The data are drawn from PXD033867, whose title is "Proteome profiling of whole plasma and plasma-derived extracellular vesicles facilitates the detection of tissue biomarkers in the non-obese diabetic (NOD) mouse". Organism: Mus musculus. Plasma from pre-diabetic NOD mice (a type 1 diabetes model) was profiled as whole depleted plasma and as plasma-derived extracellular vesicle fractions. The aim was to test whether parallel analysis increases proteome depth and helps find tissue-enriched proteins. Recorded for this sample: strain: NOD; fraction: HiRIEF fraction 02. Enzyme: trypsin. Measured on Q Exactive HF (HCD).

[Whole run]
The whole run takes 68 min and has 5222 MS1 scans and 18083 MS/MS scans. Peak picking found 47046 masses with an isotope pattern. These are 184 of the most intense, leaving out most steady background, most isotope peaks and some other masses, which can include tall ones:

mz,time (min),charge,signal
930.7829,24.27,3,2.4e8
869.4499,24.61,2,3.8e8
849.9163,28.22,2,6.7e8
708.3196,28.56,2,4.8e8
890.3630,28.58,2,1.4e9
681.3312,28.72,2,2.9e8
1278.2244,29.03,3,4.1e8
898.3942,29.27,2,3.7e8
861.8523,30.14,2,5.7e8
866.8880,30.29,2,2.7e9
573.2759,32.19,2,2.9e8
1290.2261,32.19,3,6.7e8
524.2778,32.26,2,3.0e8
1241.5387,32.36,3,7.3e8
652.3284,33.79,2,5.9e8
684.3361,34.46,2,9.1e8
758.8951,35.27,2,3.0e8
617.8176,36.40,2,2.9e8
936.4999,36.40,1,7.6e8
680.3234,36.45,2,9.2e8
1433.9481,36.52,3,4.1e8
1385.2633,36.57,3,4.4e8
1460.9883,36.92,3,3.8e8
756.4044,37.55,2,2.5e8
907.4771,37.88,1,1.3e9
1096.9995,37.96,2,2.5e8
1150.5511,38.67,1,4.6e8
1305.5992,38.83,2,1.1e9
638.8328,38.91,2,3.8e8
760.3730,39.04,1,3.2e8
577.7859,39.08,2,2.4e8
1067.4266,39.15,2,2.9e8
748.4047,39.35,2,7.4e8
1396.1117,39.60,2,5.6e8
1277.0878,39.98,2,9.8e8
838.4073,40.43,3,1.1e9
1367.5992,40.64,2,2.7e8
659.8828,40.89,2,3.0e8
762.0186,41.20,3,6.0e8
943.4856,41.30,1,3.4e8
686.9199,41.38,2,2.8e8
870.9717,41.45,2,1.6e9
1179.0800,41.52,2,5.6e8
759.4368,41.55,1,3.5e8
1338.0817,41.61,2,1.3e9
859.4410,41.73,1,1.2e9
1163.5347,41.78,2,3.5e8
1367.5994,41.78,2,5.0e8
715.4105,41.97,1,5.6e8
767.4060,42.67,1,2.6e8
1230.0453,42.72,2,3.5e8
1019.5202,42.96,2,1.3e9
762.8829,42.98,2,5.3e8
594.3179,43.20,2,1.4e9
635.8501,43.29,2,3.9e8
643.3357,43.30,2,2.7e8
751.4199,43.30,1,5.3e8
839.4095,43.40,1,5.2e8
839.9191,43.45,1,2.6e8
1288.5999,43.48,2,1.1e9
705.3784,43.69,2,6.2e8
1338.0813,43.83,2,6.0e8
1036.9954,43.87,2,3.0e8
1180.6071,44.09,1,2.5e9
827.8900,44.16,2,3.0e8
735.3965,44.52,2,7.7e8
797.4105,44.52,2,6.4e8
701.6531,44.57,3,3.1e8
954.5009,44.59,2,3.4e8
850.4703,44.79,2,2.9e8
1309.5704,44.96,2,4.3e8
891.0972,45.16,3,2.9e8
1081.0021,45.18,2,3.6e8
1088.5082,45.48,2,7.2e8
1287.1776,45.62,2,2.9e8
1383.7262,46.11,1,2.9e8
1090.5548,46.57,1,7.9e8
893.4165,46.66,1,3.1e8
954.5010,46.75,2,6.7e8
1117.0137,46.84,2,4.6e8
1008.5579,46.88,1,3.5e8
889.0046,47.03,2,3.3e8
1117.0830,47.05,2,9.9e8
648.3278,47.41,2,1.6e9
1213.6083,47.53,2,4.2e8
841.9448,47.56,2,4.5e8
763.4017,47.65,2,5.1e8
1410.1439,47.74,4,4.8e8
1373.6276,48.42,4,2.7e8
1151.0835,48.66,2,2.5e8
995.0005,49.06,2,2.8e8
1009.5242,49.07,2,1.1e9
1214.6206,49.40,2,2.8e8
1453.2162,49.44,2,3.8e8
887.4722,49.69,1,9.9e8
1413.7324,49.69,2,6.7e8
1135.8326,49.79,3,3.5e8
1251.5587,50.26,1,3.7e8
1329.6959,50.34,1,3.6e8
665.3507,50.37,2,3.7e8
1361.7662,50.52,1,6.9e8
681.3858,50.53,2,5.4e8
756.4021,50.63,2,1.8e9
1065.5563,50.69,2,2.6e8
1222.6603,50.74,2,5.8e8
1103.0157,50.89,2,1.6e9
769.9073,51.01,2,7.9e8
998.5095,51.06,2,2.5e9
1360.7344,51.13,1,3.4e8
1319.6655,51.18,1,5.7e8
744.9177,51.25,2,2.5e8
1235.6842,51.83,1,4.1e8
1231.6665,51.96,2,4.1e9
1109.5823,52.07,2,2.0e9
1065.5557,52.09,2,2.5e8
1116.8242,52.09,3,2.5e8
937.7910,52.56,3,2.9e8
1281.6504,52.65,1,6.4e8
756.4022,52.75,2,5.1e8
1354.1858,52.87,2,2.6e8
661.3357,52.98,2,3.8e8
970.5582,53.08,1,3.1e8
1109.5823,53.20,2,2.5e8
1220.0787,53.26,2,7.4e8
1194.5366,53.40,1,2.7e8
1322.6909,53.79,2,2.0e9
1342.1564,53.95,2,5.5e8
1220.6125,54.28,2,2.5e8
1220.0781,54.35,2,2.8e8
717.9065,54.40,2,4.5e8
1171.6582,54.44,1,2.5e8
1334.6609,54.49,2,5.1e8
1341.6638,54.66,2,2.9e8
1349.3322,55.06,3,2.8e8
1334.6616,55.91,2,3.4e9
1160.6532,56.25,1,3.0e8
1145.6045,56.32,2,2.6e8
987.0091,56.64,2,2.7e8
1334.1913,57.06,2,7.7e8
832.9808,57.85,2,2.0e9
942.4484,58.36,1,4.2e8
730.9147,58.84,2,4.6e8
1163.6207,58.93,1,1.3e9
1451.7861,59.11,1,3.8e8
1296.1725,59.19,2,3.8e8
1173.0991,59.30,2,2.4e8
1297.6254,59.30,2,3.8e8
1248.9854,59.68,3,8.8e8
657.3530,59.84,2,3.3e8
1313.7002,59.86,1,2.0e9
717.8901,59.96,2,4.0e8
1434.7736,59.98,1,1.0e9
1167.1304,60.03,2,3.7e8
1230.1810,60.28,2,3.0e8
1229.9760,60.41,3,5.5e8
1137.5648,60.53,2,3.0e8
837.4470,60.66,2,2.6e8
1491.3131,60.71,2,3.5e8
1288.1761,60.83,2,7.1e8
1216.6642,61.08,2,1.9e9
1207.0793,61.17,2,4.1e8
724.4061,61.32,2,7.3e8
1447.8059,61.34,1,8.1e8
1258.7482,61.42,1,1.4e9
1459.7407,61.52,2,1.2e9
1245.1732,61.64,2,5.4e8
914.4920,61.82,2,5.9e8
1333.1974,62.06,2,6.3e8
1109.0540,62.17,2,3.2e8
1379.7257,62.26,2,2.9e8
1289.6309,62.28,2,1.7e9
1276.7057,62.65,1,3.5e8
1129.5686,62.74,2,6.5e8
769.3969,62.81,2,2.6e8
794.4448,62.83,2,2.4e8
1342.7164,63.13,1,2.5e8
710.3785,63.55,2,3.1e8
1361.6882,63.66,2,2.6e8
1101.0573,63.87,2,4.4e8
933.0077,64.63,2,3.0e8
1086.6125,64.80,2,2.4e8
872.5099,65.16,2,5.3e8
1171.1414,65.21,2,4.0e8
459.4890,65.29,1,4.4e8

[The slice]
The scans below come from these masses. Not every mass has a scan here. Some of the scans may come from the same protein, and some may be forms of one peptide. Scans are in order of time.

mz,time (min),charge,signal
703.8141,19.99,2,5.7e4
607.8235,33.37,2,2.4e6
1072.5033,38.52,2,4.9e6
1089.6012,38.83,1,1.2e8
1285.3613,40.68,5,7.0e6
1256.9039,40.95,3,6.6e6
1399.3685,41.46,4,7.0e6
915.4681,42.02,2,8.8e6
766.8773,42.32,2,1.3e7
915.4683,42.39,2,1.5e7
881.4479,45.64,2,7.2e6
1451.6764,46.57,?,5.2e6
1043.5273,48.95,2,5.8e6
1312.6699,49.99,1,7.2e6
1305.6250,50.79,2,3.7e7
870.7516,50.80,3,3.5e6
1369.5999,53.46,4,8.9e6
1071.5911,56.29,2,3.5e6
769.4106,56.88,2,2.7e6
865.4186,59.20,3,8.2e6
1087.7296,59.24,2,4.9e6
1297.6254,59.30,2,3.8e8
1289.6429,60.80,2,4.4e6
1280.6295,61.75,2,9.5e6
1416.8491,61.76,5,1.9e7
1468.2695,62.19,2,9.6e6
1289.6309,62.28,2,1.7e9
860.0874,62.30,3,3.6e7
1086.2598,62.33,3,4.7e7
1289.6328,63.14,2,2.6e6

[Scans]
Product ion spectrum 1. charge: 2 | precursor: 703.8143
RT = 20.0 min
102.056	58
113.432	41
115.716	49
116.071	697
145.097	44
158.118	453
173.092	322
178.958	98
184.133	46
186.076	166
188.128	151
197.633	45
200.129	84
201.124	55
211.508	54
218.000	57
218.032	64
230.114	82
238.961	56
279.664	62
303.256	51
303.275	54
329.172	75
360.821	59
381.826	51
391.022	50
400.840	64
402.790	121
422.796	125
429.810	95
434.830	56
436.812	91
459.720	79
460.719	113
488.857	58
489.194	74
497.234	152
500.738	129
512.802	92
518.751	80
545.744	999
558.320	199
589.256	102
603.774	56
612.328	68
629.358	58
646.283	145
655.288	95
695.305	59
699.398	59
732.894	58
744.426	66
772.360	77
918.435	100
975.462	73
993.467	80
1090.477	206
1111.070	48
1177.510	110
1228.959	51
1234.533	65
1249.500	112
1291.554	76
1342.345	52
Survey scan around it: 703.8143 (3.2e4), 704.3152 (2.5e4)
Best candidate: [TMT6plex]-RGDAC[Carbamidomethyl]EGDSGGP
Assignment confidence: 99%
From: Prothrombin (F2, P19221)
Peak labels:
| m/z | ion |
|---|---|
| 102.056 | immonium E |
| 116.071 | y1 |
| 173.092 | y2 |
| 230.114 | y3 |
| 459.720 | b6(2+) |
| 489.194 | y6 |
| 545.744 | b8(2+) |
| 558.320 | b3 |
| 589.256 | b9(2+) |
| 612.328 | b4-17 |
| 629.358 | b4 |
| 646.283 | b11(2+) |
| 695.305 | parent-17(2+) |
| 772.360 | b5-17 |
| 918.435 | b6 |
| 1090.477 | b8 |
| 1177.510 | b9 |
| 1234.533 | b10 |
| 1291.554 | b11 |

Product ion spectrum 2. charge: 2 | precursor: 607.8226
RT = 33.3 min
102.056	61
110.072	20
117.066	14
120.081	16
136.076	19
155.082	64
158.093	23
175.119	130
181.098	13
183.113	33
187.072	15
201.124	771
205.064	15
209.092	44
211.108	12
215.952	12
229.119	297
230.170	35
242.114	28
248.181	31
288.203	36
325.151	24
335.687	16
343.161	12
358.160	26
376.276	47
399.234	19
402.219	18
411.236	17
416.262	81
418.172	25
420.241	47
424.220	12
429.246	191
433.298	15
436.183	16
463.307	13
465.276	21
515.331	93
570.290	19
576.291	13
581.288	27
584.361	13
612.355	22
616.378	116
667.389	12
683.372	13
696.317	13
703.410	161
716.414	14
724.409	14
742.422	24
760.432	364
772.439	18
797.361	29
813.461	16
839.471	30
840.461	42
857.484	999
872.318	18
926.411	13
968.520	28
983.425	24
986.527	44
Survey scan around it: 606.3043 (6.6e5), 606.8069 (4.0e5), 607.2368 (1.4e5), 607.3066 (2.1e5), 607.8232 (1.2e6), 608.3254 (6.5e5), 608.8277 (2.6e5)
Best candidate: [Acetyl]-SVEEQLAQLR
Assignment confidence: 90%
From: Keratin, type I cytoskeletal 14 (Krt14, Q61781) (or a close relative), a common contaminant
Peak labels:
| m/z | ion |
|---|---|
| 102.056 | a1 |
| 158.093 | y1-17 |
| 175.119 | y1 |
| 201.124 | a2 |
| 211.108 | b2-18 |
| 229.119 | b2 |
| 288.203 | y2 |
| 358.160 | b3 |
| 399.234 | y3-17 |
| 416.262 | y3 |
| 420.241 | y7-18(2+) |
| 429.246 | y7(2+) |
| 839.471 | y7-18 |
| 840.461 | y7-17 |
| 857.484 | y7 |
| 968.520 | y8-18 |
| 986.527 | y8 |

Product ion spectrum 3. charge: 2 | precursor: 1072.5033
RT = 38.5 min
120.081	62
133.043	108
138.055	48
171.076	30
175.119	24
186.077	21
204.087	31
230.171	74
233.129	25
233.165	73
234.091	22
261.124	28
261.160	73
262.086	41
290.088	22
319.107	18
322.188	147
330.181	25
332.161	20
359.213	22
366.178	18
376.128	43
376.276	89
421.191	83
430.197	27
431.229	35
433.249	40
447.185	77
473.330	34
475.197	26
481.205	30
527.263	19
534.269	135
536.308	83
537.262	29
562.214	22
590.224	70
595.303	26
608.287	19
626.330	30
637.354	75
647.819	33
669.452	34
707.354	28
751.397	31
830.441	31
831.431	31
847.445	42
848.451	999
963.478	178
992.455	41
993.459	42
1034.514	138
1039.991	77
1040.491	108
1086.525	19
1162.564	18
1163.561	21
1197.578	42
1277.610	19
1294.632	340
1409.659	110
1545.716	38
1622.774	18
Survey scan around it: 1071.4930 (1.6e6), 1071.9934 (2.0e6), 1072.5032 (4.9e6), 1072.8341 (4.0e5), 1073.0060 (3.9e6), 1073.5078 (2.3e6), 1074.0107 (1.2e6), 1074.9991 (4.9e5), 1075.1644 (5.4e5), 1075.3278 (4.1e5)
Best candidate: FLC[Carbamidomethyl]TGGVDPYADPNTC[Carbamidomethyl]K[TMT6plex]
Assignment confidence: 99%
From: Complement factor B (Cfb, P04186)
Peak labels:
| m/z | ion |
|---|---|
| 120.081 | immonium F |
| 133.043 | immonium C(cam) |
| 230.171 | whole tag |
| 233.129 | internal-PY-28 |
| 233.165 | a2 |
| 234.091 | internal-C[Carbamidomethyl]T-28 |
| 261.124 | internal-PY |
| 261.160 | b2 |
| 262.086 | internal-C[Carbamidomethyl]T |
| 319.107 | internal-C[Carbamidomethyl]TG |
| 332.161 | internal-PYA |
| 376.128 | internal-NTC[Carbamidomethyl] |
| 376.276 | y1 |
| 421.191 | b3 |
| 447.185 | internal-DPYA |
| 536.308 | y2 |
| 637.354 | y3 |
| 647.819 | y9(2+) |
| 751.397 | y4 |
| 830.441 | y5-18 |
| 831.431 | y5-17 |
| 848.451 | y5 |
| 963.478 | y6 |
| 1034.514 | y7 |
| 1197.578 | y8 |
| 1277.610 | y9-17 |
| 1294.632 | y9 |
| 1409.659 | y10 |
| 1622.774 | y13 |

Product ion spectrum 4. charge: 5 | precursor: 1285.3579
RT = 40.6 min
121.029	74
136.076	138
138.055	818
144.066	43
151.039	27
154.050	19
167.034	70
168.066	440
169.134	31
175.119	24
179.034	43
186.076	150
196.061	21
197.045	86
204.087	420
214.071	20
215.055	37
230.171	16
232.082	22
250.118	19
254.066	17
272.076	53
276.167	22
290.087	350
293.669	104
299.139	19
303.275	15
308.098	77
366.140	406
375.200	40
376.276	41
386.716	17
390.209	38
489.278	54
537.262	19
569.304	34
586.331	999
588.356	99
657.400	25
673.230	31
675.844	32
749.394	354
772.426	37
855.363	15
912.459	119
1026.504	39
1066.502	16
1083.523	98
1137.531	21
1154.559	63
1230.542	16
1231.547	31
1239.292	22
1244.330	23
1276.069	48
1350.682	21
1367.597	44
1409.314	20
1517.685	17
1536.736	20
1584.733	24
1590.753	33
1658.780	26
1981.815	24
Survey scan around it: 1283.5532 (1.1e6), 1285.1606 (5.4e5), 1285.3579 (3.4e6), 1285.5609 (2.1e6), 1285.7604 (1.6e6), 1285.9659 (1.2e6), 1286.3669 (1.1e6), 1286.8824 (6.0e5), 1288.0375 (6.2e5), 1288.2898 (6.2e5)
Best candidate: none found

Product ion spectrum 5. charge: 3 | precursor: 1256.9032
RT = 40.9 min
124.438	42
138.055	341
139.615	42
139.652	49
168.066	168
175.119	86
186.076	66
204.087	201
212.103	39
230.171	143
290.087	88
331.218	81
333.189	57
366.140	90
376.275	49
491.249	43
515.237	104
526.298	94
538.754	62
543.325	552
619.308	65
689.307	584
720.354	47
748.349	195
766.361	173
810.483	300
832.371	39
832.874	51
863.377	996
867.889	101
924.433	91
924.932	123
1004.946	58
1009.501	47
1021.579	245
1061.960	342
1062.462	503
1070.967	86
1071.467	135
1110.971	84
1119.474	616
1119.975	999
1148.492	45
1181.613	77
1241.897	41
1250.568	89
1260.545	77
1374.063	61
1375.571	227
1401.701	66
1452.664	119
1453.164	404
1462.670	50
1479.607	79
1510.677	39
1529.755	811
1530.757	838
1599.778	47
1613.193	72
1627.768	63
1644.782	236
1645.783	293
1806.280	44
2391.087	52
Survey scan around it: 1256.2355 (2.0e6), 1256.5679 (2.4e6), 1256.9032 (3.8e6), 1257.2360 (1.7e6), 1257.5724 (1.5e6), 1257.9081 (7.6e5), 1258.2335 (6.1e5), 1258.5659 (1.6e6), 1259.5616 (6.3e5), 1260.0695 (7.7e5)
Best candidate: [TMT6plex]-TC[Carbamidomethyl]QEN[Deamidated]GRWDGQTAIC[Carbamidomethyl]DDGAGYC[Carbamidomethyl]PNPGIPIGTR at M+2
Assignment confidence: 90%
From: Complement factor B (Cfb, P04186)
Peak labels:
| m/z | ion |
|---|---|
| 175.119 | y1 |
| 212.103 | internal-PN |
| 230.171 | whole tag |
| 331.218 | b1 |
| 333.189 | y3 |
| 491.249 | b2 |
| 515.237 | internal-N[Deamidated]GRW |
| 526.298 | y5-17 |
| 538.754 | b7(2+) |
| 543.325 | y5 |
| 619.308 | b3 |
| 689.307 | b9(2+) |
| 720.354 | a4 |
| 748.349 | b4 |
| 810.483 | y8 |
| 832.371 | b12(2+) |
| 832.874 | b12(2+) M+1 |
| 863.377 | b5 |
| 867.889 | b13(2+) |
| 924.433 | b14(2+) |
| 924.932 | b14(2+) M+1 |
| 1021.579 | y10 |
| 1061.960 | b16(2+) |
| 1062.462 | b16(2+) M+1 |
| 1110.971 | b17-17(2+) |
| 1119.474 | b17(2+) |
| 1119.975 | b17(2+) M+1 |
| 1181.613 | y11 |
| 1250.568 | parent-17(3+) |
| 1401.701 | y13 |
| 1452.664 | y27(2+) |
| 1453.164 | y27(2+) M+1 |
| 1529.755 | y15 |
| 1530.757 | y15 M+1 |
| 1627.768 | y16-17 |
| 1644.782 | y16 |
| 1645.783 | y16 M+1 |

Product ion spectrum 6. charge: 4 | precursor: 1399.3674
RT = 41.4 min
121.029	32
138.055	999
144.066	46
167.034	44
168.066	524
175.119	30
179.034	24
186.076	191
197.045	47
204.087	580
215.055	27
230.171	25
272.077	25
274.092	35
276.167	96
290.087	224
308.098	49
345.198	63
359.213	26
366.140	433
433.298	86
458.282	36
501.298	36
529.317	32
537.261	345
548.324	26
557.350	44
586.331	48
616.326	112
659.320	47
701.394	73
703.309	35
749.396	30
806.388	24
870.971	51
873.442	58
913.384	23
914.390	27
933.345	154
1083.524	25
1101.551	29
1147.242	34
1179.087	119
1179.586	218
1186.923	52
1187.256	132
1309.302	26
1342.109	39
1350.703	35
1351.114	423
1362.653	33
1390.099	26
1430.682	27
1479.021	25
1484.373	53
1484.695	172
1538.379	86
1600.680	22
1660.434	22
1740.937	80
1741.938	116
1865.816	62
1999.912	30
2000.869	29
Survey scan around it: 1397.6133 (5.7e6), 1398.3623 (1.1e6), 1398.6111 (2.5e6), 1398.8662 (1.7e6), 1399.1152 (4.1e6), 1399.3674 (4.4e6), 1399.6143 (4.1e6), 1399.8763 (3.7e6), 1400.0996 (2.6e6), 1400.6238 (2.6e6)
Best candidate: [TMT6plex]-RDDYRPTWTLN[Glycan:HexNAc4Hex5NeuGc2]QTEPVAGNYYPVNTR at M+2
Assignment confidence: 90%
From: Lysosomal alpha-mannosidase (Man2b1, O09159)
Peak labels:
| m/z | ion |
|---|---|
| 138.055 | oxonium HexNAc fragment |
| 144.066 | oxonium HexNAc fragment |
| 168.066 | oxonium HexNAc-2H2O |
| 175.119 | y1 |
| 186.076 | oxonium HexNAc-H2O |
| 204.087 | oxonium HexNAc |
| 230.171 | whole tag |
| 276.167 | y2 |
| 290.087 | oxonium NeuGc-H2O |
| 308.098 | oxonium NeuGc |
| 366.140 | oxonium HexHexNAc |
| 501.298 | b2 |
| 586.331 | y5 |
| 616.326 | b3 |
| 749.396 | y6 |
| 1083.524 | y9 |
| 1186.923 | Y1(3+) |
| 1187.256 | Y1(3+) M+1 |
| 1362.653 | Y4(3+) |

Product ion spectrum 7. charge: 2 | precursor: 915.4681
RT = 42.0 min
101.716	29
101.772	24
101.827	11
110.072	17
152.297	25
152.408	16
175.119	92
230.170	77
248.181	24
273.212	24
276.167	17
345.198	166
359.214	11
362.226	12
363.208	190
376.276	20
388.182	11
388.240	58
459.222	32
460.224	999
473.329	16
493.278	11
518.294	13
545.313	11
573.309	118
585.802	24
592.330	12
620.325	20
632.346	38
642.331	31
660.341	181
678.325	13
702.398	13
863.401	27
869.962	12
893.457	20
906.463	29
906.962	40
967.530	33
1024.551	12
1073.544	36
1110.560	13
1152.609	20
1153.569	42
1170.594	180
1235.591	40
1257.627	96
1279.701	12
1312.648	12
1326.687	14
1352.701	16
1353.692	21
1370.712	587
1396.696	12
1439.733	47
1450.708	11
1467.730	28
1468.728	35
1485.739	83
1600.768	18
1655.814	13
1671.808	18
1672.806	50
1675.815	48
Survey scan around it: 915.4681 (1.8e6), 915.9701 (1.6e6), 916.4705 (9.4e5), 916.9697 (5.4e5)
Best candidate: [TMT6plex]-DN[Deamidated]LSPPLGQC[Carbamidomethyl]LTER
Assignment confidence: 99%
From: Prothrombin (F2, P19221)
Peak labels:
| m/z | ion |
|---|---|
| 175.119 | y1 |
| 230.170 | whole tag |
| 345.198 | b1 |
| 388.182 | y3-17 |
| 460.224 | b2 |
| 493.278 | internal-PPLGQ |
| 518.294 | y4 |
| 545.313 | a3 |
| 573.309 | b3 |
| 585.802 | y10(2+) |
| 632.346 | a4 |
| 642.331 | b4-18 |
| 660.341 | b4 |
| 678.325 | y5 |
| 863.401 | y7 |
| 906.463 | parent-18(2+) |
| 906.962 | parent-17(2+) |
| 967.530 | b7 |
| 1024.551 | b8 |
| 1073.544 | y9 |
| 1152.609 | b9 |
| 1153.569 | y10-17 |
| 1170.594 | y10 |
| 1257.627 | y11 |
| 1312.648 | b10 |
| 1352.701 | y12-18 |
| 1353.692 | y12-17 |
| 1370.712 | y12 |
| 1467.730 | y13-18 |
| 1468.728 | y13-18 M+1 |
| 1485.739 | y13 |
| 1655.814 | b13 |

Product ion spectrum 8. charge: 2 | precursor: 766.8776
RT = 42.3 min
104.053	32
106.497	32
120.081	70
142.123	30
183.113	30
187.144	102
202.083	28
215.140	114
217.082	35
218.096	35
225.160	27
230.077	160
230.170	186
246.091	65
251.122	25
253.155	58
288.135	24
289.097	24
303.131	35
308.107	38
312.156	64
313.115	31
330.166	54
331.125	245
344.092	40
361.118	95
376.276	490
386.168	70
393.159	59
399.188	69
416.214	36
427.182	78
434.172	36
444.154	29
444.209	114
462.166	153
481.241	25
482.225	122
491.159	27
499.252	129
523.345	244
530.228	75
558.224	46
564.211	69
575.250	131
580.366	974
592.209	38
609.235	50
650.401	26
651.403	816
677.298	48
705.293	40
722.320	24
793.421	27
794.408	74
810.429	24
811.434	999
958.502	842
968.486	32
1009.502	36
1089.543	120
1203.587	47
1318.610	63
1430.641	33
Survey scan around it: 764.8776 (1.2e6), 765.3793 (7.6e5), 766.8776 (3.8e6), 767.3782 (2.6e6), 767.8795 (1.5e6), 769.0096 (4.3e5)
Best candidate: ITDNMFC[Carbamidomethyl]AGFK[TMT6plex]
Assignment confidence: 99%
From: Prothrombin (F2, P19221)
Peak labels:
| m/z | ion |
|---|---|
| 104.053 | immonium M |
| 120.081 | immonium F |
| 187.144 | a2 |
| 202.083 | internal-DN-28 |
| 215.140 | b2 |
| 217.082 | internal-TD |
| 218.096 | internal-NM-28 |
| 230.077 | internal-DN |
| 230.170 | whole tag |
| 246.091 | internal-NM |
| 289.097 | internal-C[Carbamidomethyl]AG |
| 308.107 | internal-FC[Carbamidomethyl] |
| 312.156 | b3-18 |
| 313.115 | internal-TDN-18 |
| 330.166 | b3 |
| 331.125 | internal-TDN |
| 361.118 | internal-DNM |
| 376.276 | y1 |
| 393.159 | internal-NMF |
| 416.214 | a4 |
| 427.182 | b4-17 |
| 444.209 | b4 |
| 462.166 | internal-TDNM |
| 523.345 | y2 |
| 558.224 | b5-17 |
| 575.250 | b5 |
| 580.366 | y3 |
| 651.403 | y4 |
| 705.293 | b6-17 |
| 722.320 | b6 |
| 794.408 | y5-17 |
| 811.434 | y5 |
| 958.502 | y6 |
| 1089.543 | y7 |
| 1203.587 | y8 |
| 1318.610 | y9 |

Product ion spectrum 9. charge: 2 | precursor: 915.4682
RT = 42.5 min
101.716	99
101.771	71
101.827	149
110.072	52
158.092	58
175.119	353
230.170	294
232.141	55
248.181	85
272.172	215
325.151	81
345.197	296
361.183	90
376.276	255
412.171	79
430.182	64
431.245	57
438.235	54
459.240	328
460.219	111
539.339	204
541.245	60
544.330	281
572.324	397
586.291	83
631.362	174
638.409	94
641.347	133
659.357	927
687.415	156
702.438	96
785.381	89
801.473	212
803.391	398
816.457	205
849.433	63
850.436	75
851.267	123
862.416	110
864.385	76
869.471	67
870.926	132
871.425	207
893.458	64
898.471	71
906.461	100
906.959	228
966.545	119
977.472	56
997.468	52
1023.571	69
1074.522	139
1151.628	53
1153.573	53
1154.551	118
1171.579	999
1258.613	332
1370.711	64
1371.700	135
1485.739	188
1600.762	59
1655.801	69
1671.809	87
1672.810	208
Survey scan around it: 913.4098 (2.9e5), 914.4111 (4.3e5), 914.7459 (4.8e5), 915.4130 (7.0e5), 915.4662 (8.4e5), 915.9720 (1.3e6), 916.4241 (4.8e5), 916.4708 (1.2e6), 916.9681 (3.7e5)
Best candidate: [TMT6plex]-DNLSPPLGQ[Deamidated]C[Carbamidomethyl]LTER
Assignment confidence: 45%
From: Prothrombin (F2, P19221), if the peptide is right
Peak labels:
| m/z | ion |
|---|---|
| 158.092 | y1-17 |
| 175.119 | y1 |
| 230.170 | whole tag |
| 345.197 | b1 |
| 431.245 | a2 |
| 459.240 | b2 |
| 544.330 | a3 |
| 572.324 | b3 |
| 586.291 | y10(2+) |
| 631.362 | a4 |
| 641.347 | b4-18 |
| 659.357 | b4 |
| 864.385 | y7 |
| 906.461 | parent-18(2+) |
| 906.959 | parent-17(2+) |
| 966.545 | b7 |
| 977.472 | y8 |
| 1023.571 | b8 |
| 1074.522 | y9 |
| 1153.573 | y10-18 |
| 1154.551 | y10-17 |
| 1171.579 | y10 |
| 1258.613 | y11 |
| 1371.700 | y12 |
| 1485.739 | y13 |
| 1655.801 | b13 |

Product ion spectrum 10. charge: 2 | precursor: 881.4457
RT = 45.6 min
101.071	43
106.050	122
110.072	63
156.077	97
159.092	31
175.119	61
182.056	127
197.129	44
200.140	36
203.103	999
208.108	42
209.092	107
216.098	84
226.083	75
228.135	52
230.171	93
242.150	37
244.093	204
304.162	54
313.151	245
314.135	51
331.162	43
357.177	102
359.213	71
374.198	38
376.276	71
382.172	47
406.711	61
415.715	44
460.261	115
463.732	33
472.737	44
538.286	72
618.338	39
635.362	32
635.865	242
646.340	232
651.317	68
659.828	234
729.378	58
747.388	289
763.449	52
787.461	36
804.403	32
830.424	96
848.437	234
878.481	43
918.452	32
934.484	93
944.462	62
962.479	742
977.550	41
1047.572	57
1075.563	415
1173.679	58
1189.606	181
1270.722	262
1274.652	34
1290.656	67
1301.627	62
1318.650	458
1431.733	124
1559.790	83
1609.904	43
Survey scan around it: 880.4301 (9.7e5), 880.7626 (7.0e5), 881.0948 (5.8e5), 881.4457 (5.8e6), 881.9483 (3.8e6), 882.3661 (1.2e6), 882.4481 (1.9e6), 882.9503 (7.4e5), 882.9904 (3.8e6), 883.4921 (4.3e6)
Best candidate: [TMT6plex]-ETWTTNINEIQPS
Assignment confidence: 99%
From: Prothrombin (F2, P19221)
Peak labels:
| m/z | ion |
|---|---|
| 101.071 | immonium Q |
| 106.050 | y1 |
| 159.092 | immonium W |
| 200.140 | internal-NI-28 |
| 203.103 | y2 |
| 216.098 | internal-TN |
| 226.083 | internal-NE-18 |
| 228.135 | internal-NI |
| 230.171 | whole tag |
| 242.150 | internal-IQ |
| 244.093 | internal-NE |
| 313.151 | y3-18 |
| 314.135 | y3-17 |
| 331.162 | y3 |
| 357.177 | internal-INE |
| 359.213 | b1 |
| 460.261 | b2 |
| 646.340 | b3 |
| 729.378 | b4-18 |
| 747.388 | b4 |
| 830.424 | b5-18 |
| 848.437 | b5 |
| 934.484 | a6 |
| 944.462 | b6-18 |
| 962.479 | b6 |
| 1047.572 | a7 |
| 1075.563 | b7 |
| 1189.606 | b8 |
| 1290.656 | a9 |
| 1301.627 | b9-17 |
| 1318.650 | b9 |
| 1431.733 | b10 |
| 1559.790 | b11 |

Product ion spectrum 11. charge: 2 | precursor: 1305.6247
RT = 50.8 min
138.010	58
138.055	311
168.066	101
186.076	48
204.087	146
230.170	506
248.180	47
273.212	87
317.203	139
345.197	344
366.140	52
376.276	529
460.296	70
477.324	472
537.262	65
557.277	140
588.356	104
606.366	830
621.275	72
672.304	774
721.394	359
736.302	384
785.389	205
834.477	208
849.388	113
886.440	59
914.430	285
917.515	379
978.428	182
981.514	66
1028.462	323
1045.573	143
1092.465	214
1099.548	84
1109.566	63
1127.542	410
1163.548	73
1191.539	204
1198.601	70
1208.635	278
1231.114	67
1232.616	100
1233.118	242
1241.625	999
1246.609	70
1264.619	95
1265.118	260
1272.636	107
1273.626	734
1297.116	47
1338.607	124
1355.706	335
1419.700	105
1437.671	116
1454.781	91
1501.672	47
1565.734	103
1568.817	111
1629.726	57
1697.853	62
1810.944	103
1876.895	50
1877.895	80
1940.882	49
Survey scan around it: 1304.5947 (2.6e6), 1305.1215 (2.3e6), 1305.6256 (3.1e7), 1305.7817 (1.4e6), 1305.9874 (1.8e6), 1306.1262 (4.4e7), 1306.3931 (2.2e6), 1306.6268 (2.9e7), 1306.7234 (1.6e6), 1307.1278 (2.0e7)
Best candidate: [TMT6plex]-DM[Oxidation]EDLENVFYQM[Oxidation]IDETK[TMT6plex]
Assignment confidence: 99%
From: Complement factor B (Cfb, P04186)
Peak labels:
| m/z | ion |
|---|---|
| 230.170 | whole tag |
| 317.203 | a1 |
| 345.197 | b1 |
| 376.276 | y1 |
| 460.296 | y2-17 |
| 477.324 | y2 |
| 557.277 | b3-64 |
| 588.356 | y3-18 |
| 606.366 | y3 |
| 621.275 | b3 |
| 672.304 | b4-64 |
| 721.394 | y4 |
| 736.302 | b4 |
| 785.389 | b5-64 |
| 834.477 | y5 |
| 849.388 | b5 |
| 914.430 | b6-64 |
| 917.515 | y6-64 |
| 978.428 | b6 |
| 981.514 | y6 |
| 1045.573 | y7-64 |
| 1092.465 | b7 |
| 1109.566 | y7 |
| 1127.542 | b8-64 |
| 1163.548 | a8 |
| 1191.539 | b8 |
| 1208.635 | y8-64 |
| 1272.636 | y8 |
| 1273.626 | parent-64(2+) |
| 1297.116 | parent-17(2+) |
| 1338.607 | b9 |
| 1355.706 | y9-64 |
| 1419.700 | y9 |
| 1437.671 | b10-64 |
| 1454.781 | y10-64 |
| 1501.672 | b10 |
| 1565.734 | b11-64 |
| 1568.817 | y11-64 |
| 1629.726 | b11 |
| 1697.853 | y12-64 |
| 1810.944 | y13-64 |
| 1940.882 | b14-64 |

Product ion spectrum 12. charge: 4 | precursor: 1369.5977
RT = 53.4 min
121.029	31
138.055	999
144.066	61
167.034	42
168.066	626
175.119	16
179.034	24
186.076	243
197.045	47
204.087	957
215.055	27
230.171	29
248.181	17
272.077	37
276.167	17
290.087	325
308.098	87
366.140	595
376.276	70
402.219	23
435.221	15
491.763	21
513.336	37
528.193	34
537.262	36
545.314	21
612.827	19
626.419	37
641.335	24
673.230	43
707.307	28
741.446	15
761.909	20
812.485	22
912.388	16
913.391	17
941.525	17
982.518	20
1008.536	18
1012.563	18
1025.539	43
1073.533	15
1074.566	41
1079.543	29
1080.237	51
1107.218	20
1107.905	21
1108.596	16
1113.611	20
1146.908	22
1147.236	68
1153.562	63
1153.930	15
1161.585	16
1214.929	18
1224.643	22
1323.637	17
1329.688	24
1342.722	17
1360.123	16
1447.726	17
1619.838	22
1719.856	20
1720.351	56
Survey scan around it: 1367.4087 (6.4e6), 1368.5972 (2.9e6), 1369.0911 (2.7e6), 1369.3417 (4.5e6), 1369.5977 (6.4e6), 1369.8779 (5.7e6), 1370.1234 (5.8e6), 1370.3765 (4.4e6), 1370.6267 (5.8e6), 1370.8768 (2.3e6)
Best candidate: unidentified

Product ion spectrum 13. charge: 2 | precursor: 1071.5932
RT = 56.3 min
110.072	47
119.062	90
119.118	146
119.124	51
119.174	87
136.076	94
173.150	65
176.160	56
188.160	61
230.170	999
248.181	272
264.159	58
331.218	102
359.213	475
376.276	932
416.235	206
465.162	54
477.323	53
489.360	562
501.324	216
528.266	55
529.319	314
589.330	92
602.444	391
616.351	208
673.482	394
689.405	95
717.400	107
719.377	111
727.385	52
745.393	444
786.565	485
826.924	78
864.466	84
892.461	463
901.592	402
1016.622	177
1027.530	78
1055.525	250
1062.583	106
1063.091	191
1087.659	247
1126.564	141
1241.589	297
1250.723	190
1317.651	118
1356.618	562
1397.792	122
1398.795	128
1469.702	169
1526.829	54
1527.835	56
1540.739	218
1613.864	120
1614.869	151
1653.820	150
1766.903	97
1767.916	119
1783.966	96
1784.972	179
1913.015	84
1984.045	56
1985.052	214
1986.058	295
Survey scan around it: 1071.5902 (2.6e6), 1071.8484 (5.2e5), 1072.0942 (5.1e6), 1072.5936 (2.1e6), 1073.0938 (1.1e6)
Best candidate: [TMT6plex]-Q[Deamidated]GISEFYADDIALLK[TMT6plex]
Assignment confidence: 99%
From: a variant or close relative of Complement factor B (Cfb, P04186)
Peak labels:
| m/z | ion |
|---|---|
| 136.076 | immonium Y |
| 230.170 | whole tag |
| 331.218 | a1 |
| 359.213 | b1 |
| 376.276 | y1 |
| 416.235 | b2 |
| 465.162 | internal-YADD |
| 489.360 | y2 |
| 501.324 | a3 |
| 529.319 | b3 |
| 602.444 | y3 |
| 616.351 | b4 |
| 673.482 | y4 |
| 717.400 | a5 |
| 727.385 | b5-18 |
| 745.393 | b5 |
| 786.565 | y5 |
| 864.466 | a6 |
| 892.461 | b6 |
| 901.592 | y6 |
| 1016.622 | y7 |
| 1027.530 | a7 |
| 1055.525 | b7 |
| 1062.583 | parent-18(2+) |
| 1063.091 | parent-18(2+) M+1 |
| 1087.659 | y8 |
| 1126.564 | b8 |
| 1241.589 | b9 |
| 1250.723 | y9 |
| 1356.618 | b10 |
| 1397.792 | y10 |
| 1398.795 | y10 M+1 |
| 1469.702 | b11 |
| 1526.829 | y11 |
| 1527.835 | y11 M+1 |
| 1540.739 | b12 |
| 1613.864 | y12 |
| 1614.869 | y12 M+1 |
| 1653.820 | b13 |
| 1766.903 | b14 |
| 1767.916 | b14 M+1 |
| 1783.966 | y14 |
| 1784.972 | y14 M+1 |

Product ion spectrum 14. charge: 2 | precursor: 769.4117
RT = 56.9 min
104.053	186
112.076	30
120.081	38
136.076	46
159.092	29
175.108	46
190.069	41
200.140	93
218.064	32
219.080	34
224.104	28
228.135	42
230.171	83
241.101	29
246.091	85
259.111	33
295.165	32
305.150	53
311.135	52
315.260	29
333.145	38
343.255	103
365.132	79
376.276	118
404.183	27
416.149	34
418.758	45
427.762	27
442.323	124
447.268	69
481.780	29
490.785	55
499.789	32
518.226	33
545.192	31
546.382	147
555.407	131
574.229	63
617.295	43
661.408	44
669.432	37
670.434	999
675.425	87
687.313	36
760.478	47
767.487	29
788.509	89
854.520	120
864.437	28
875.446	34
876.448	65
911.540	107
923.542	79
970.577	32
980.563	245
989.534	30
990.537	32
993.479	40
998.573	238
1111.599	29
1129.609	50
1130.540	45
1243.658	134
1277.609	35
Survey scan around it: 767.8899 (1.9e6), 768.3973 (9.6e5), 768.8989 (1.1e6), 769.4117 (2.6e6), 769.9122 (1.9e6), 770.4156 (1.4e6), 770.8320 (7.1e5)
Best candidate: [TMT6plex]-IVLDPSGSMNIY
Assignment confidence: 99%
From: Complement factor B (Cfb, P04186)
Peak labels:
| m/z | ion |
|---|---|
| 104.053 | immonium M |
| 136.076 | immonium Y |
| 200.140 | internal-NI-28 |
| 219.080 | internal-SM |
| 228.135 | internal-NI |
| 230.171 | whole tag |
| 246.091 | internal-MN |
| 295.165 | y2 |
| 315.260 | a1 |
| 343.255 | b1 |
| 442.323 | b2 |
| 555.407 | b3 |
| 574.229 | internal-PSGSMN |
| 670.434 | b4 |
| 767.487 | b5 |
| 854.520 | b6 |
| 911.540 | b7 |
| 970.577 | a8 |
| 980.563 | b8-18 |
| 998.573 | b8 |
| 1111.599 | b9-18 |
| 1129.609 | b9 |
| 1243.658 | b10 |

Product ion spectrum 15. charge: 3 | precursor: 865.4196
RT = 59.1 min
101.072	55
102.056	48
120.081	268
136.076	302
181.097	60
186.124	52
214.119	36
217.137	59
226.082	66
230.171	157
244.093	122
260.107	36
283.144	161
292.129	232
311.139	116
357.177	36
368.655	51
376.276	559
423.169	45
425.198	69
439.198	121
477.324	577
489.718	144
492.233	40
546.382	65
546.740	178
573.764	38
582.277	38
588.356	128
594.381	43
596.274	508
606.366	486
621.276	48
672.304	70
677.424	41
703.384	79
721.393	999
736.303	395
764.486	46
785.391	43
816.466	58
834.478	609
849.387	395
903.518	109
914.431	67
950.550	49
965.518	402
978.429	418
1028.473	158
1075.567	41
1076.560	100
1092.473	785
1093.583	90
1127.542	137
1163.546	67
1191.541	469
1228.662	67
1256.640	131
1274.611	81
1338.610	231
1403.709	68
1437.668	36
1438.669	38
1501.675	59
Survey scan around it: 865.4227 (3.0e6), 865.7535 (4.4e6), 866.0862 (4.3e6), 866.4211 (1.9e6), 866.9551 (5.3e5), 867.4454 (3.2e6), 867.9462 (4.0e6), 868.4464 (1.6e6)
Against scan 11, the neutral mass is about 16.00 Da lighter. Recurring here: that scan's b8, b9, b10, y1, y2, y3, y4 and y5. Shifted by that mass: scan 11's y6 to 965.518, y7 to 1093.583, y8 to 1256.640, y9 to 1403.709.
Best candidate: [TMT6plex]-DM[Oxidation]EDLENVFYQMIDETK[TMT6plex]
Assignment confidence: 99%
From: Complement factor B (Cfb, P04186)
Peak labels:
| m/z | ion |
|---|---|
| 101.072 | immonium Q |
| 102.056 | immonium E |
| 120.081 | immonium F |
| 136.076 | immonium Y |
| 186.124 | internal-NV-28 |
| 214.119 | internal-NV |
| 226.082 | internal-EN-18 |
| 230.171 | whole tag |
| 244.093 | internal-EN |
| 260.107 | internal-QM |
| 283.144 | internal-FY-28 |
| 292.129 | internal-YQ |
| 311.139 | internal-FY |
| 357.177 | internal-LEN |
| 376.276 | y1 |
| 423.169 | internal-YQM |
| 439.198 | internal-FYQ |
| 477.324 | y2 |
| 492.233 | b2 |
| 588.356 | y3-18 |
| 606.366 | y3 |
| 621.276 | b3 |
| 672.304 | b4-64 |
| 703.384 | y4-18 |
| 721.393 | y4 |
| 736.303 | b4 |
| 785.391 | b5-64 |
| 816.466 | y5-18 |
| 834.478 | y5 |
| 849.387 | b5 |
| 914.431 | b6-64 |
| 965.518 | y6 |
| 978.429 | b6 |
| 1028.473 | b7-64 |
| 1075.567 | y7-18 |
| 1076.560 | y7-17 |
| 1092.473 | b7 |
| 1093.583 | y7 |
| 1127.542 | b8-64 |
| 1163.546 | a8 |
| 1191.541 | b8 |
| 1256.640 | y8 |
| 1274.611 | b9-64 |
| 1338.610 | b9 |
| 1403.709 | y9 |
| 1437.668 | b10-64 |
| 1438.669 | b10-64 M+1 |
| 1501.675 | b10 |

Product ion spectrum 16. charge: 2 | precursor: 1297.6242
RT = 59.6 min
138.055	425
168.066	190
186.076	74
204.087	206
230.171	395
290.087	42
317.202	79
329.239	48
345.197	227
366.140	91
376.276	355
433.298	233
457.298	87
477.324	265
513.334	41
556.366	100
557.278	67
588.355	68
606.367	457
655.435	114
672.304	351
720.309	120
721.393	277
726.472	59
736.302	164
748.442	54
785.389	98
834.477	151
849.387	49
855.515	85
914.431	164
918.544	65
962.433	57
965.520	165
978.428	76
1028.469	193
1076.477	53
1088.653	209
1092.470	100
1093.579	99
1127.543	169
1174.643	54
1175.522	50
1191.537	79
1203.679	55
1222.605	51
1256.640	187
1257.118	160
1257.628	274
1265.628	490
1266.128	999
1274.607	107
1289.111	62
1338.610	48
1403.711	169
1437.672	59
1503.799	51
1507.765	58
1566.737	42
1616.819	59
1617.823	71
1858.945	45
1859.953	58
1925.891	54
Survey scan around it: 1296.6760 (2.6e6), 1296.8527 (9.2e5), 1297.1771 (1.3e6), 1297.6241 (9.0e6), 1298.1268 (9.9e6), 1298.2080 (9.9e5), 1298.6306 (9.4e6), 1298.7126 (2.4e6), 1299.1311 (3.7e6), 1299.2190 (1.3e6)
Same neutral mass as scan 15, at another charge and at about the same time. Recurring here: that scan's y2, y3, y4, y5, y6, y7, y8 and y9.
Best candidate: [TMT6plex]-DM[Oxidation]EDLENVFYQMIDETK[TMT6plex]
Assignment confidence: 99%
From: Complement factor B (Cfb, P04186)
Peak labels:
| m/z | ion |
|---|---|
| 230.171 | whole tag |
| 317.202 | a1 |
| 345.197 | b1 |
| 376.276 | y1 |
| 477.324 | y2 |
| 557.278 | b3-64 |
| 588.355 | y3-18 |
| 606.367 | y3 |
| 672.304 | b4-64 |
| 721.393 | y4 |
| 736.302 | b4 |
| 785.389 | b5-64 |
| 834.477 | y5 |
| 849.387 | b5 |
| 914.431 | b6-64 |
| 965.520 | y6 |
| 978.428 | b6 |
| 1028.469 | b7-64 |
| 1092.470 | b7 |
| 1093.579 | y7 |
| 1127.543 | b8-64 |
| 1191.537 | b8 |
| 1256.640 | y8 |
| 1265.628 | parent-64(2+) |
| 1266.128 | parent-64(2+) M+1 |
| 1274.607 | b9-64 |
| 1289.111 | parent-17(2+) |
| 1338.610 | b9 |
| 1403.711 | y9 |
| 1437.672 | b10-64 |
| 1616.819 | y11 |
| 1617.823 | y11 M+1 |
| 1858.945 | y13 |
| 1859.953 | y13 M+1 |

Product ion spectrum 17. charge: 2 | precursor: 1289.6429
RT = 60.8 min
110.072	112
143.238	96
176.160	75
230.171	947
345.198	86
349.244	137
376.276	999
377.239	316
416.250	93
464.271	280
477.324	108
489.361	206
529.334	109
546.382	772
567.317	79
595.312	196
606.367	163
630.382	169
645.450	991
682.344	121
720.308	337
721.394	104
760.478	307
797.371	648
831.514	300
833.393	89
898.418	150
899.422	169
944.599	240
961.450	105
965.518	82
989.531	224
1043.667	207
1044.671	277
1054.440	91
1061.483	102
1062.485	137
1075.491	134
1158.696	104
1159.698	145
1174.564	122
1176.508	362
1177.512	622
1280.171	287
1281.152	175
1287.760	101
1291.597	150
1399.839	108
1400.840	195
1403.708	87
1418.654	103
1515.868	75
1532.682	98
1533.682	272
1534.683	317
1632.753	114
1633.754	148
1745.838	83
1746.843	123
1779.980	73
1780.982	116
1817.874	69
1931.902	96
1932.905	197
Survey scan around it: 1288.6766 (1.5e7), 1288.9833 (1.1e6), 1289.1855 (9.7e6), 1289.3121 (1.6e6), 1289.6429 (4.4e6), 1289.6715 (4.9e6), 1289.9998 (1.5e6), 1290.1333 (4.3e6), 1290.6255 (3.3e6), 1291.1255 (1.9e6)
Against scan 16, this peptide measures about 15.96 Da lighter. Recurring here: scan 16's b1, y1, y2, y3, y4, y6 and y9.
Best candidate: [TMT6plex]-DMEDLENVFYQMIDETK[TMT6plex]
Assignment confidence: 90%
From: Complement factor B (Cfb, P04186)
Peak labels:
| m/z | ion |
|---|---|
| 230.171 | whole tag |
| 345.198 | b1 |
| 376.276 | y1 |
| 477.324 | y2 |
| 606.367 | y3 |
| 720.308 | b4 |
| 721.394 | y4 |
| 833.393 | b5 |
| 965.518 | y6 |
| 1403.708 | y9 |

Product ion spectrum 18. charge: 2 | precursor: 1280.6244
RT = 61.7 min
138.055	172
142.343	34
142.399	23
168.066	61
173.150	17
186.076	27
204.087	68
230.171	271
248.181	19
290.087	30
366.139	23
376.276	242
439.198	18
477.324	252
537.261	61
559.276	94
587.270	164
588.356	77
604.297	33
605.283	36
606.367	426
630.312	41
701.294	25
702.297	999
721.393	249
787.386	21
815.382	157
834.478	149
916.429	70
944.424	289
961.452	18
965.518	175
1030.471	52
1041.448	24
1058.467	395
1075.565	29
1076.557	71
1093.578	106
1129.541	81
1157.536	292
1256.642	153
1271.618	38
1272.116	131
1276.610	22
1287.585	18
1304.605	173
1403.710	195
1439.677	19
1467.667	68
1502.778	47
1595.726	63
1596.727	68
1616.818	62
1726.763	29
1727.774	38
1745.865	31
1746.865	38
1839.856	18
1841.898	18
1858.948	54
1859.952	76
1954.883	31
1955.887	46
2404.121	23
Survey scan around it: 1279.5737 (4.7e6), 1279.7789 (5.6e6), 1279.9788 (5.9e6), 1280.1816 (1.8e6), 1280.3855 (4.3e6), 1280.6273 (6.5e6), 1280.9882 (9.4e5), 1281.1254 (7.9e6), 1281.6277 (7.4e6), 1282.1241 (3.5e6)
Compared with scan 17, the neutral mass is about 18.04 Da lighter. The peaks in common include scan 17's y1, y2, y3, y4, y6 and y9.
Best candidate: [TMT6plex]-D[Dehydrated]MEDLENVFYQMIDETK[TMT6plex]
Assignment confidence: 55%
Could also be: [TMT6plex]-DME[Dehydrated]DLENVFYQMIDETK[TMT6plex] (20%); [TMT6plex]-DMED[Dehydrated]LENVFYQMIDETK[TMT6plex] (10%)
Localization is not certain.
From: Complement factor B (Cfb, P04186)
Peak labels for the first candidate:
| m/z | ion |
|---|---|
| 230.171 | whole tag |
| 376.276 | y1 |
| 439.198 | internal-FYQ |
| 477.324 | y2 |
| 559.276 | a3 |
| 587.270 | b3 |
| 588.356 | y3-18 |
| 606.367 | y3 |
| 702.297 | b4 |
| 721.393 | y4 |
| 787.386 | a5 |
| 815.382 | b5 |
| 834.478 | y5 |
| 916.429 | a6 |
| 944.424 | b6 |
| 965.518 | y6 |
| 1030.471 | a7 |
| 1041.448 | b7-17 |
| 1058.467 | b7 |
| 1075.565 | y7-18 |
| 1076.557 | y7-17 |
| 1093.578 | y7 |
| 1129.541 | a8 |
| 1157.536 | b8 |
| 1256.642 | y8 |
| 1271.618 | parent-18(2+) |
| 1272.116 | parent-17(2+) |
| 1276.610 | a9 |
| 1287.585 | b9-17 |
| 1304.605 | b9 |
| 1403.710 | y9 |
| 1439.677 | a10 |
| 1467.667 | b10 |
| 1502.778 | y10 |
| 1595.726 | b11 |
| 1596.727 | b11 M+1 |
| 1616.818 | y11 |
| 1726.763 | b12 |
| 1727.774 | b12 M+1 |
| 1745.865 | y12 |
| 1746.865 | y12 M+1 |
| 1839.856 | b13 |
| 1858.948 | y13 |
| 1859.952 | y13 M+1 |
| 1954.883 | b14 |
| 1955.887 | b14 M+1 |

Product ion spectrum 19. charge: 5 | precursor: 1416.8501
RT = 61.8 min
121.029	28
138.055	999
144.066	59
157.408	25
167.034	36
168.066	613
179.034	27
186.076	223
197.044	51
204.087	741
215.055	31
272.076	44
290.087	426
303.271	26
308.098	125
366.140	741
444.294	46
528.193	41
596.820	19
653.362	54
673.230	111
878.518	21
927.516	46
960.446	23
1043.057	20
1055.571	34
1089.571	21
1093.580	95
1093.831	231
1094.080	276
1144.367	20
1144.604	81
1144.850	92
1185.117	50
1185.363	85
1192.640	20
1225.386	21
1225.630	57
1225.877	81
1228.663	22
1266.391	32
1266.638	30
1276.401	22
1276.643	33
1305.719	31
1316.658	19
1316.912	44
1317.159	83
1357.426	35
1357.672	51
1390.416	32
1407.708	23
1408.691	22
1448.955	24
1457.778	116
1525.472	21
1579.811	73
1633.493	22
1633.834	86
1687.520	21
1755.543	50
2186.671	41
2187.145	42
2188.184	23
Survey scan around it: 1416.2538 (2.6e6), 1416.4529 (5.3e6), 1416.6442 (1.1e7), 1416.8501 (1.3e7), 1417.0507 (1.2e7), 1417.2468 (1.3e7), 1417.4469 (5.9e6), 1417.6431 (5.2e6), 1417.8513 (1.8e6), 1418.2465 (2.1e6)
Best candidate: none found

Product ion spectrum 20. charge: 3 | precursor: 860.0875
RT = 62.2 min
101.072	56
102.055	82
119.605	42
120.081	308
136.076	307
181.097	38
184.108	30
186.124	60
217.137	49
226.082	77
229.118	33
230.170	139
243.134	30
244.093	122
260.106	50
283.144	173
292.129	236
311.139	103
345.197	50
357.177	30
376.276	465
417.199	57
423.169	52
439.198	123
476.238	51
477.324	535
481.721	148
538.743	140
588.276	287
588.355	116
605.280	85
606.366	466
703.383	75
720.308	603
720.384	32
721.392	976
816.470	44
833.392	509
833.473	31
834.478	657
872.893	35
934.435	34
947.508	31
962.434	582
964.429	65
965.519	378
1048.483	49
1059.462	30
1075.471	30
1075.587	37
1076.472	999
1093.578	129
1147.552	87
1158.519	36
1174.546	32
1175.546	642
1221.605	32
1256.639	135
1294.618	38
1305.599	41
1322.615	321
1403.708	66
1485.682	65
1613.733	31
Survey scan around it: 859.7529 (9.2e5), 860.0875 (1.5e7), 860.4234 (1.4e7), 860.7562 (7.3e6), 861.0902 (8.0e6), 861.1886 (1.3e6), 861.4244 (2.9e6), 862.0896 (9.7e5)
Same neutral mass as scan 17, at another charge. Recurring here: that scan's b4, b5, y1, y2, y3, y4, y6 and y9.
Best candidate: [TMT6plex]-DMEDLENVFYQMIDETK[TMT6plex]
Assignment confidence: 99%
From: Complement factor B (Cfb, P04186)
Peak labels:
| m/z | ion |
|---|---|
| 101.072 | immonium Q |
| 102.055 | immonium E |
| 120.081 | immonium F |
| 136.076 | immonium Y |
| 226.082 | internal-EN-18 |
| 229.118 | internal-DL |
| 230.170 | whole tag |
| 243.134 | internal-LE |
| 244.093 | internal-EN |
| 260.106 | internal-QM |
| 283.144 | internal-FY-28 |
| 292.129 | internal-YQ |
| 311.139 | internal-FY |
| 345.197 | b1 |
| 357.177 | internal-LEN |
| 376.276 | y1 |
| 423.169 | internal-YQM |
| 439.198 | internal-FYQ |
| 476.238 | b2 |
| 477.324 | y2 |
| 588.355 | y3-18 |
| 605.280 | b3 |
| 606.366 | y3 |
| 703.383 | y4-18 |
| 720.308 | b4 |
| 721.392 | y4 |
| 816.470 | y5-18 |
| 833.392 | b5 |
| 834.478 | y5 |
| 934.435 | a6 |
| 947.508 | y6-18 |
| 962.434 | b6 |
| 965.519 | y6 |
| 1048.483 | a7 |
| 1076.472 | b7 |
| 1093.578 | y7 |
| 1147.552 | a8 |
| 1158.519 | b8-17 |
| 1175.546 | b8 |
| 1256.639 | y8 |
| 1294.618 | a9 |
| 1305.599 | b9-17 |
| 1322.615 | b9 |
| 1403.708 | y9 |
| 1485.682 | b10 |
| 1613.733 | b11 |

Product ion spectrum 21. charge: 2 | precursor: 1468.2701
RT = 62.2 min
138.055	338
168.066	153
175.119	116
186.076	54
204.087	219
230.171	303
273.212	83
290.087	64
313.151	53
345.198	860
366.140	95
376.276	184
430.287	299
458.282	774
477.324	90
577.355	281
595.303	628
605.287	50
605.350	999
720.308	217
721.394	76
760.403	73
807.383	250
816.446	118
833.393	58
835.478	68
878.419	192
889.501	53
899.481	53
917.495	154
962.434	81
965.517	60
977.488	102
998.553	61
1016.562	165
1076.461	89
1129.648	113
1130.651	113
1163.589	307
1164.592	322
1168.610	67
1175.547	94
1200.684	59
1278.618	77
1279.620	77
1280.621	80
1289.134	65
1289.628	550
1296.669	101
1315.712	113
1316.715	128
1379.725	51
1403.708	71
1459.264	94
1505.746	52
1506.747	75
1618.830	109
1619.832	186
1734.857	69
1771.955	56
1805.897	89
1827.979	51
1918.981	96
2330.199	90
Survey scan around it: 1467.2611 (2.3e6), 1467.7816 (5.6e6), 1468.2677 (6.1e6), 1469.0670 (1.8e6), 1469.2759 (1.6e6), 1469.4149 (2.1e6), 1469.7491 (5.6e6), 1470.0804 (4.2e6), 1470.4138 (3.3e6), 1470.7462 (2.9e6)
Best candidate: [TMT6plex]-DK[TMT6plex]MEDLENVFYQMIDETK[TMT6plex]
Assignment confidence: 35%
Could also be: [TMT6plex]-K[TMT6plex]DMEDLENVFYQMIDETK[TMT6plex] (20%)
The order of two neighbouring residues is in doubt.
Peak labels for the first candidate:
| m/z | ion |
|---|---|
| 230.171 | whole tag |
| 345.198 | b1 |
| 376.276 | y1 |
| 477.324 | y2 |
| 721.394 | y4 |
| 965.517 | y6 |
| 977.488 | b12-17(2+) |
| 1280.621 | b17(2+) |
| 1403.708 | y9 |
| 1459.264 | parent-18(2+) |

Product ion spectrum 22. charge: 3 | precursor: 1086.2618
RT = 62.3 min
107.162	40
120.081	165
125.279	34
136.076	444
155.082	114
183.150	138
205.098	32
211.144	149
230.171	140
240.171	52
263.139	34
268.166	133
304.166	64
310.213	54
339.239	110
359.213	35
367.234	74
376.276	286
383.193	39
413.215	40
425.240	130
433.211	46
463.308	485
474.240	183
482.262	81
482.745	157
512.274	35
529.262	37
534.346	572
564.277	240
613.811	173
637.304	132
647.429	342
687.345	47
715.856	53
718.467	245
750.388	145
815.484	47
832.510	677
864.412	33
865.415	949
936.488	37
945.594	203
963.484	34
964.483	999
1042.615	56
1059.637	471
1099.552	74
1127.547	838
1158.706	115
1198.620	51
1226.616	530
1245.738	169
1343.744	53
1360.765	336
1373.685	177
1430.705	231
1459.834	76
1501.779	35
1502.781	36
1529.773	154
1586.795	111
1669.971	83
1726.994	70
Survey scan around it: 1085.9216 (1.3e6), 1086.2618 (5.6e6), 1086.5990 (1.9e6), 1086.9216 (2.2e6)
Best candidate: [TMT6plex]-EDYLDVYVFGVGPLVDSVNINALASK[TMT6plex] at M+1
Assignment confidence: 99%
From: Complement factor B (Cfb, P04186)
Peak labels:
| m/z | ion |
|---|---|
| 120.081 | immonium F |
| 136.076 | immonium Y |
| 155.082 | internal-GP |
| 183.150 | internal-PL-28 |
| 205.098 | internal-FG |
| 211.144 | internal-PL |
| 230.171 | whole tag |
| 263.139 | internal-VY |
| 268.166 | internal-GPL |
| 304.166 | internal-VFG |
| 310.213 | internal-PLV |
| 359.213 | b1 |
| 367.234 | internal-VGPL |
| 376.276 | y1 |
| 413.215 | internal-NINA |
| 425.240 | internal-PLVD |
| 463.308 | y2 |
| 474.240 | b2 |
| 512.274 | internal-PLVDS |
| 534.346 | y3 |
| 637.304 | b3 |
| 647.429 | y4 |
| 718.467 | y5 |
| 750.388 | b4 |
| 815.484 | y6-17 |
| 832.510 | y6 |
| 865.415 | b5 |
| 936.488 | a6 |
| 945.594 | y7 |
| 964.483 | b6 |
| 1042.615 | y8-17 |
| 1059.637 | y8 |
| 1099.552 | a7 |
| 1127.547 | b7 |
| 1158.706 | y9 |
| 1198.620 | a8 |
| 1226.616 | b8 |
| 1245.738 | y10 |
| 1343.744 | y11-17 |
| 1360.765 | y11 |
| 1373.685 | b9 |
| 1430.705 | b10 |
| 1459.834 | y12 |
| 1501.779 | a11 |
| 1502.781 | a11 M+1 |
| 1529.773 | b11 |
| 1586.795 | b12 |
| 1669.971 | y14 |
| 1726.994 | y15 |

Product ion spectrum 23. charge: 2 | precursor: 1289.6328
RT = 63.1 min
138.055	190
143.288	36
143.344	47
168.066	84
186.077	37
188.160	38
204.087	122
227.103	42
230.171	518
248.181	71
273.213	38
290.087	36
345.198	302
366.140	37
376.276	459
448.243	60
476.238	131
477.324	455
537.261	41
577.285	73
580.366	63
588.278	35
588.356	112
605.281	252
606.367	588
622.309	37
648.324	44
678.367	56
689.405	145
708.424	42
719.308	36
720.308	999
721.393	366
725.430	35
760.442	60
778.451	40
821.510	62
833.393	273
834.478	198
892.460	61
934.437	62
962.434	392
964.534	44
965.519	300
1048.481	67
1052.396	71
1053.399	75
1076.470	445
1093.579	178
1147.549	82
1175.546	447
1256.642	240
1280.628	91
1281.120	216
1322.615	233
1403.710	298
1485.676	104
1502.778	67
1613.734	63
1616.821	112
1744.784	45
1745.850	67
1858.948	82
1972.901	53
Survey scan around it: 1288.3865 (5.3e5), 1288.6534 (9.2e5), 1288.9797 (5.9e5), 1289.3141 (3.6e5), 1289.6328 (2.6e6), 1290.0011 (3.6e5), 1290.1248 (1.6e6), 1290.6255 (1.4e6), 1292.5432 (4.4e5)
Same neutral mass as scan 20, at another charge. The peaks in common include scan 20's y2, y3, y4, y5, y6, y7, y8 and y9.
Best candidate: [TMT6plex]-DMEDLENVFYQMIDETK[TMT6plex]
Assignment confidence: 99%
From: Complement factor B (Cfb, P04186)
Peak labels:
| m/z | ion |
|---|---|
| 230.171 | whole tag |
| 345.198 | b1 |
| 376.276 | y1 |
| 448.243 | a2 |
| 476.238 | b2 |
| 477.324 | y2 |
| 577.285 | a3 |
| 588.356 | y3-18 |
| 605.281 | b3 |
| 606.367 | y3 |
| 720.308 | b4 |
| 721.393 | y4 |
| 833.393 | b5 |
| 834.478 | y5 |
| 934.437 | a6 |
| 962.434 | b6 |
| 965.519 | y6 |
| 1048.481 | a7 |
| 1076.470 | b7 |
| 1093.579 | y7 |
| 1147.549 | a8 |
| 1175.546 | b8 |
| 1256.642 | y8 |
| 1280.628 | parent-18(2+) |
| 1281.120 | parent-17(2+) |
| 1322.615 | b9 |
| 1403.710 | y9 |
| 1485.676 | b10 |
| 1502.778 | y10 |
| 1613.734 | b11 |
| 1616.821 | y11 |
| 1744.784 | b12 |
| 1745.850 | y12 |
| 1858.948 | y13 |
| 1972.901 | b14 |

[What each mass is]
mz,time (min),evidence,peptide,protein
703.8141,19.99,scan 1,[TMT6plex]-RGDAC[Carbamidomethyl]EGDSGGP,F2
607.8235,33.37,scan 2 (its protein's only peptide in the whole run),[Acetyl]-SVEEQLAQLR,"Krt14 (or a close relative), a contaminant (rests on one peptide)"
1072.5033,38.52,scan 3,FLC[Carbamidomethyl]TGGVDPYADPNTC[Carbamidomethyl]K[TMT6plex],Cfb
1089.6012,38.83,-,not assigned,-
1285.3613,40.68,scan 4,not assigned,-
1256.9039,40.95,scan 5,[TMT6plex]-TC[Carbamidomethyl]QEN[Deamidated]GRWDGQTAIC[Carbamidomethyl]DDGAGYC[Carbamidomethyl]PNPGIPIGTR at M+2,Cfb
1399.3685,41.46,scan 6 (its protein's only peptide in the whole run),[TMT6plex]-RDDYRPTWTLN[Glycan:HexNAc4Hex5NeuGc2]QTEPVAGNYYPVNTR at M+2,Man2b1 (rests on one peptide)
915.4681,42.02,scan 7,[TMT6plex]-DN[Deamidated]LSPPLGQC[Carbamidomethyl]LTER,F2
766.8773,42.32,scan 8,ITDNMFC[Carbamidomethyl]AGFK[TMT6plex],F2
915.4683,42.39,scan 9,[TMT6plex]-DNLSPPLGQ[Deamidated]C[Carbamidomethyl]LTER (only a guess),"F2, if the peptide is right"
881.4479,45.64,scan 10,[TMT6plex]-ETWTTNINEIQPS,F2
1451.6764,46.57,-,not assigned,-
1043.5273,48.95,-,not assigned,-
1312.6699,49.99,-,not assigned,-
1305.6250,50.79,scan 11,[TMT6plex]-DM[Oxidation]EDLENVFYQM[Oxidation]IDETK[TMT6plex],Cfb
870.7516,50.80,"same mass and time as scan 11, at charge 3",[TMT6plex]-DM[Oxidation]EDLENVFYQM[Oxidation]IDETK[TMT6plex],Cfb
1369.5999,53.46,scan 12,not assigned,-
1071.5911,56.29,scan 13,[TMT6plex]-Q[Deamidated]GISEFYADDIALLK[TMT6plex],a variant or close relative of Cfb
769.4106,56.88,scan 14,[TMT6plex]-IVLDPSGSMNIY,Cfb
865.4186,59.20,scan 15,[TMT6plex]-DM[Oxidation]EDLENVFYQMIDETK[TMT6plex],Cfb
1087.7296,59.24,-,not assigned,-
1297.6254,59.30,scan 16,[TMT6plex]-DM[Oxidation]EDLENVFYQMIDETK[TMT6plex],Cfb
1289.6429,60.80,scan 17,[TMT6plex]-DMEDLENVFYQMIDETK[TMT6plex],Cfb
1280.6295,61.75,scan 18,[TMT6plex]-D[Dehydrated]MEDLENVFYQMIDETK[TMT6plex] (site uncertain),Cfb
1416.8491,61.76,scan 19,not assigned,-
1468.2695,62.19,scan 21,[TMT6plex]-DK[TMT6plex]MEDLENVFYQMIDETK[TMT6plex] (only a guess),-
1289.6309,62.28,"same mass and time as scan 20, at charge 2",[TMT6plex]-DMEDLENVFYQMIDETK[TMT6plex],Cfb
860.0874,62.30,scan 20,[TMT6plex]-DMEDLENVFYQMIDETK[TMT6plex],Cfb
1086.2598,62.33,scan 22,[TMT6plex]-EDYLDVYVFGVGPLVDSVNINALASK[TMT6plex] at M+1,Cfb
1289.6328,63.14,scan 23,[TMT6plex]-DMEDLENVFYQMIDETK[TMT6plex],Cfb

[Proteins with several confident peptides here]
- Scans 1, 7, 8 and 10: 4 peptides of Prothrombin (F2, P19221). These scans cover residues 206-219, 506-518, 541-551 and 557-568 of its 618 residues. Scan 9 may belong here too.
- Scans 3, 5, 11, 13, 14, 15, 16, 17, 18, 20, 22 and 23: 6 peptides of Complement factor B (Cfb, P04186) or of its close relatives.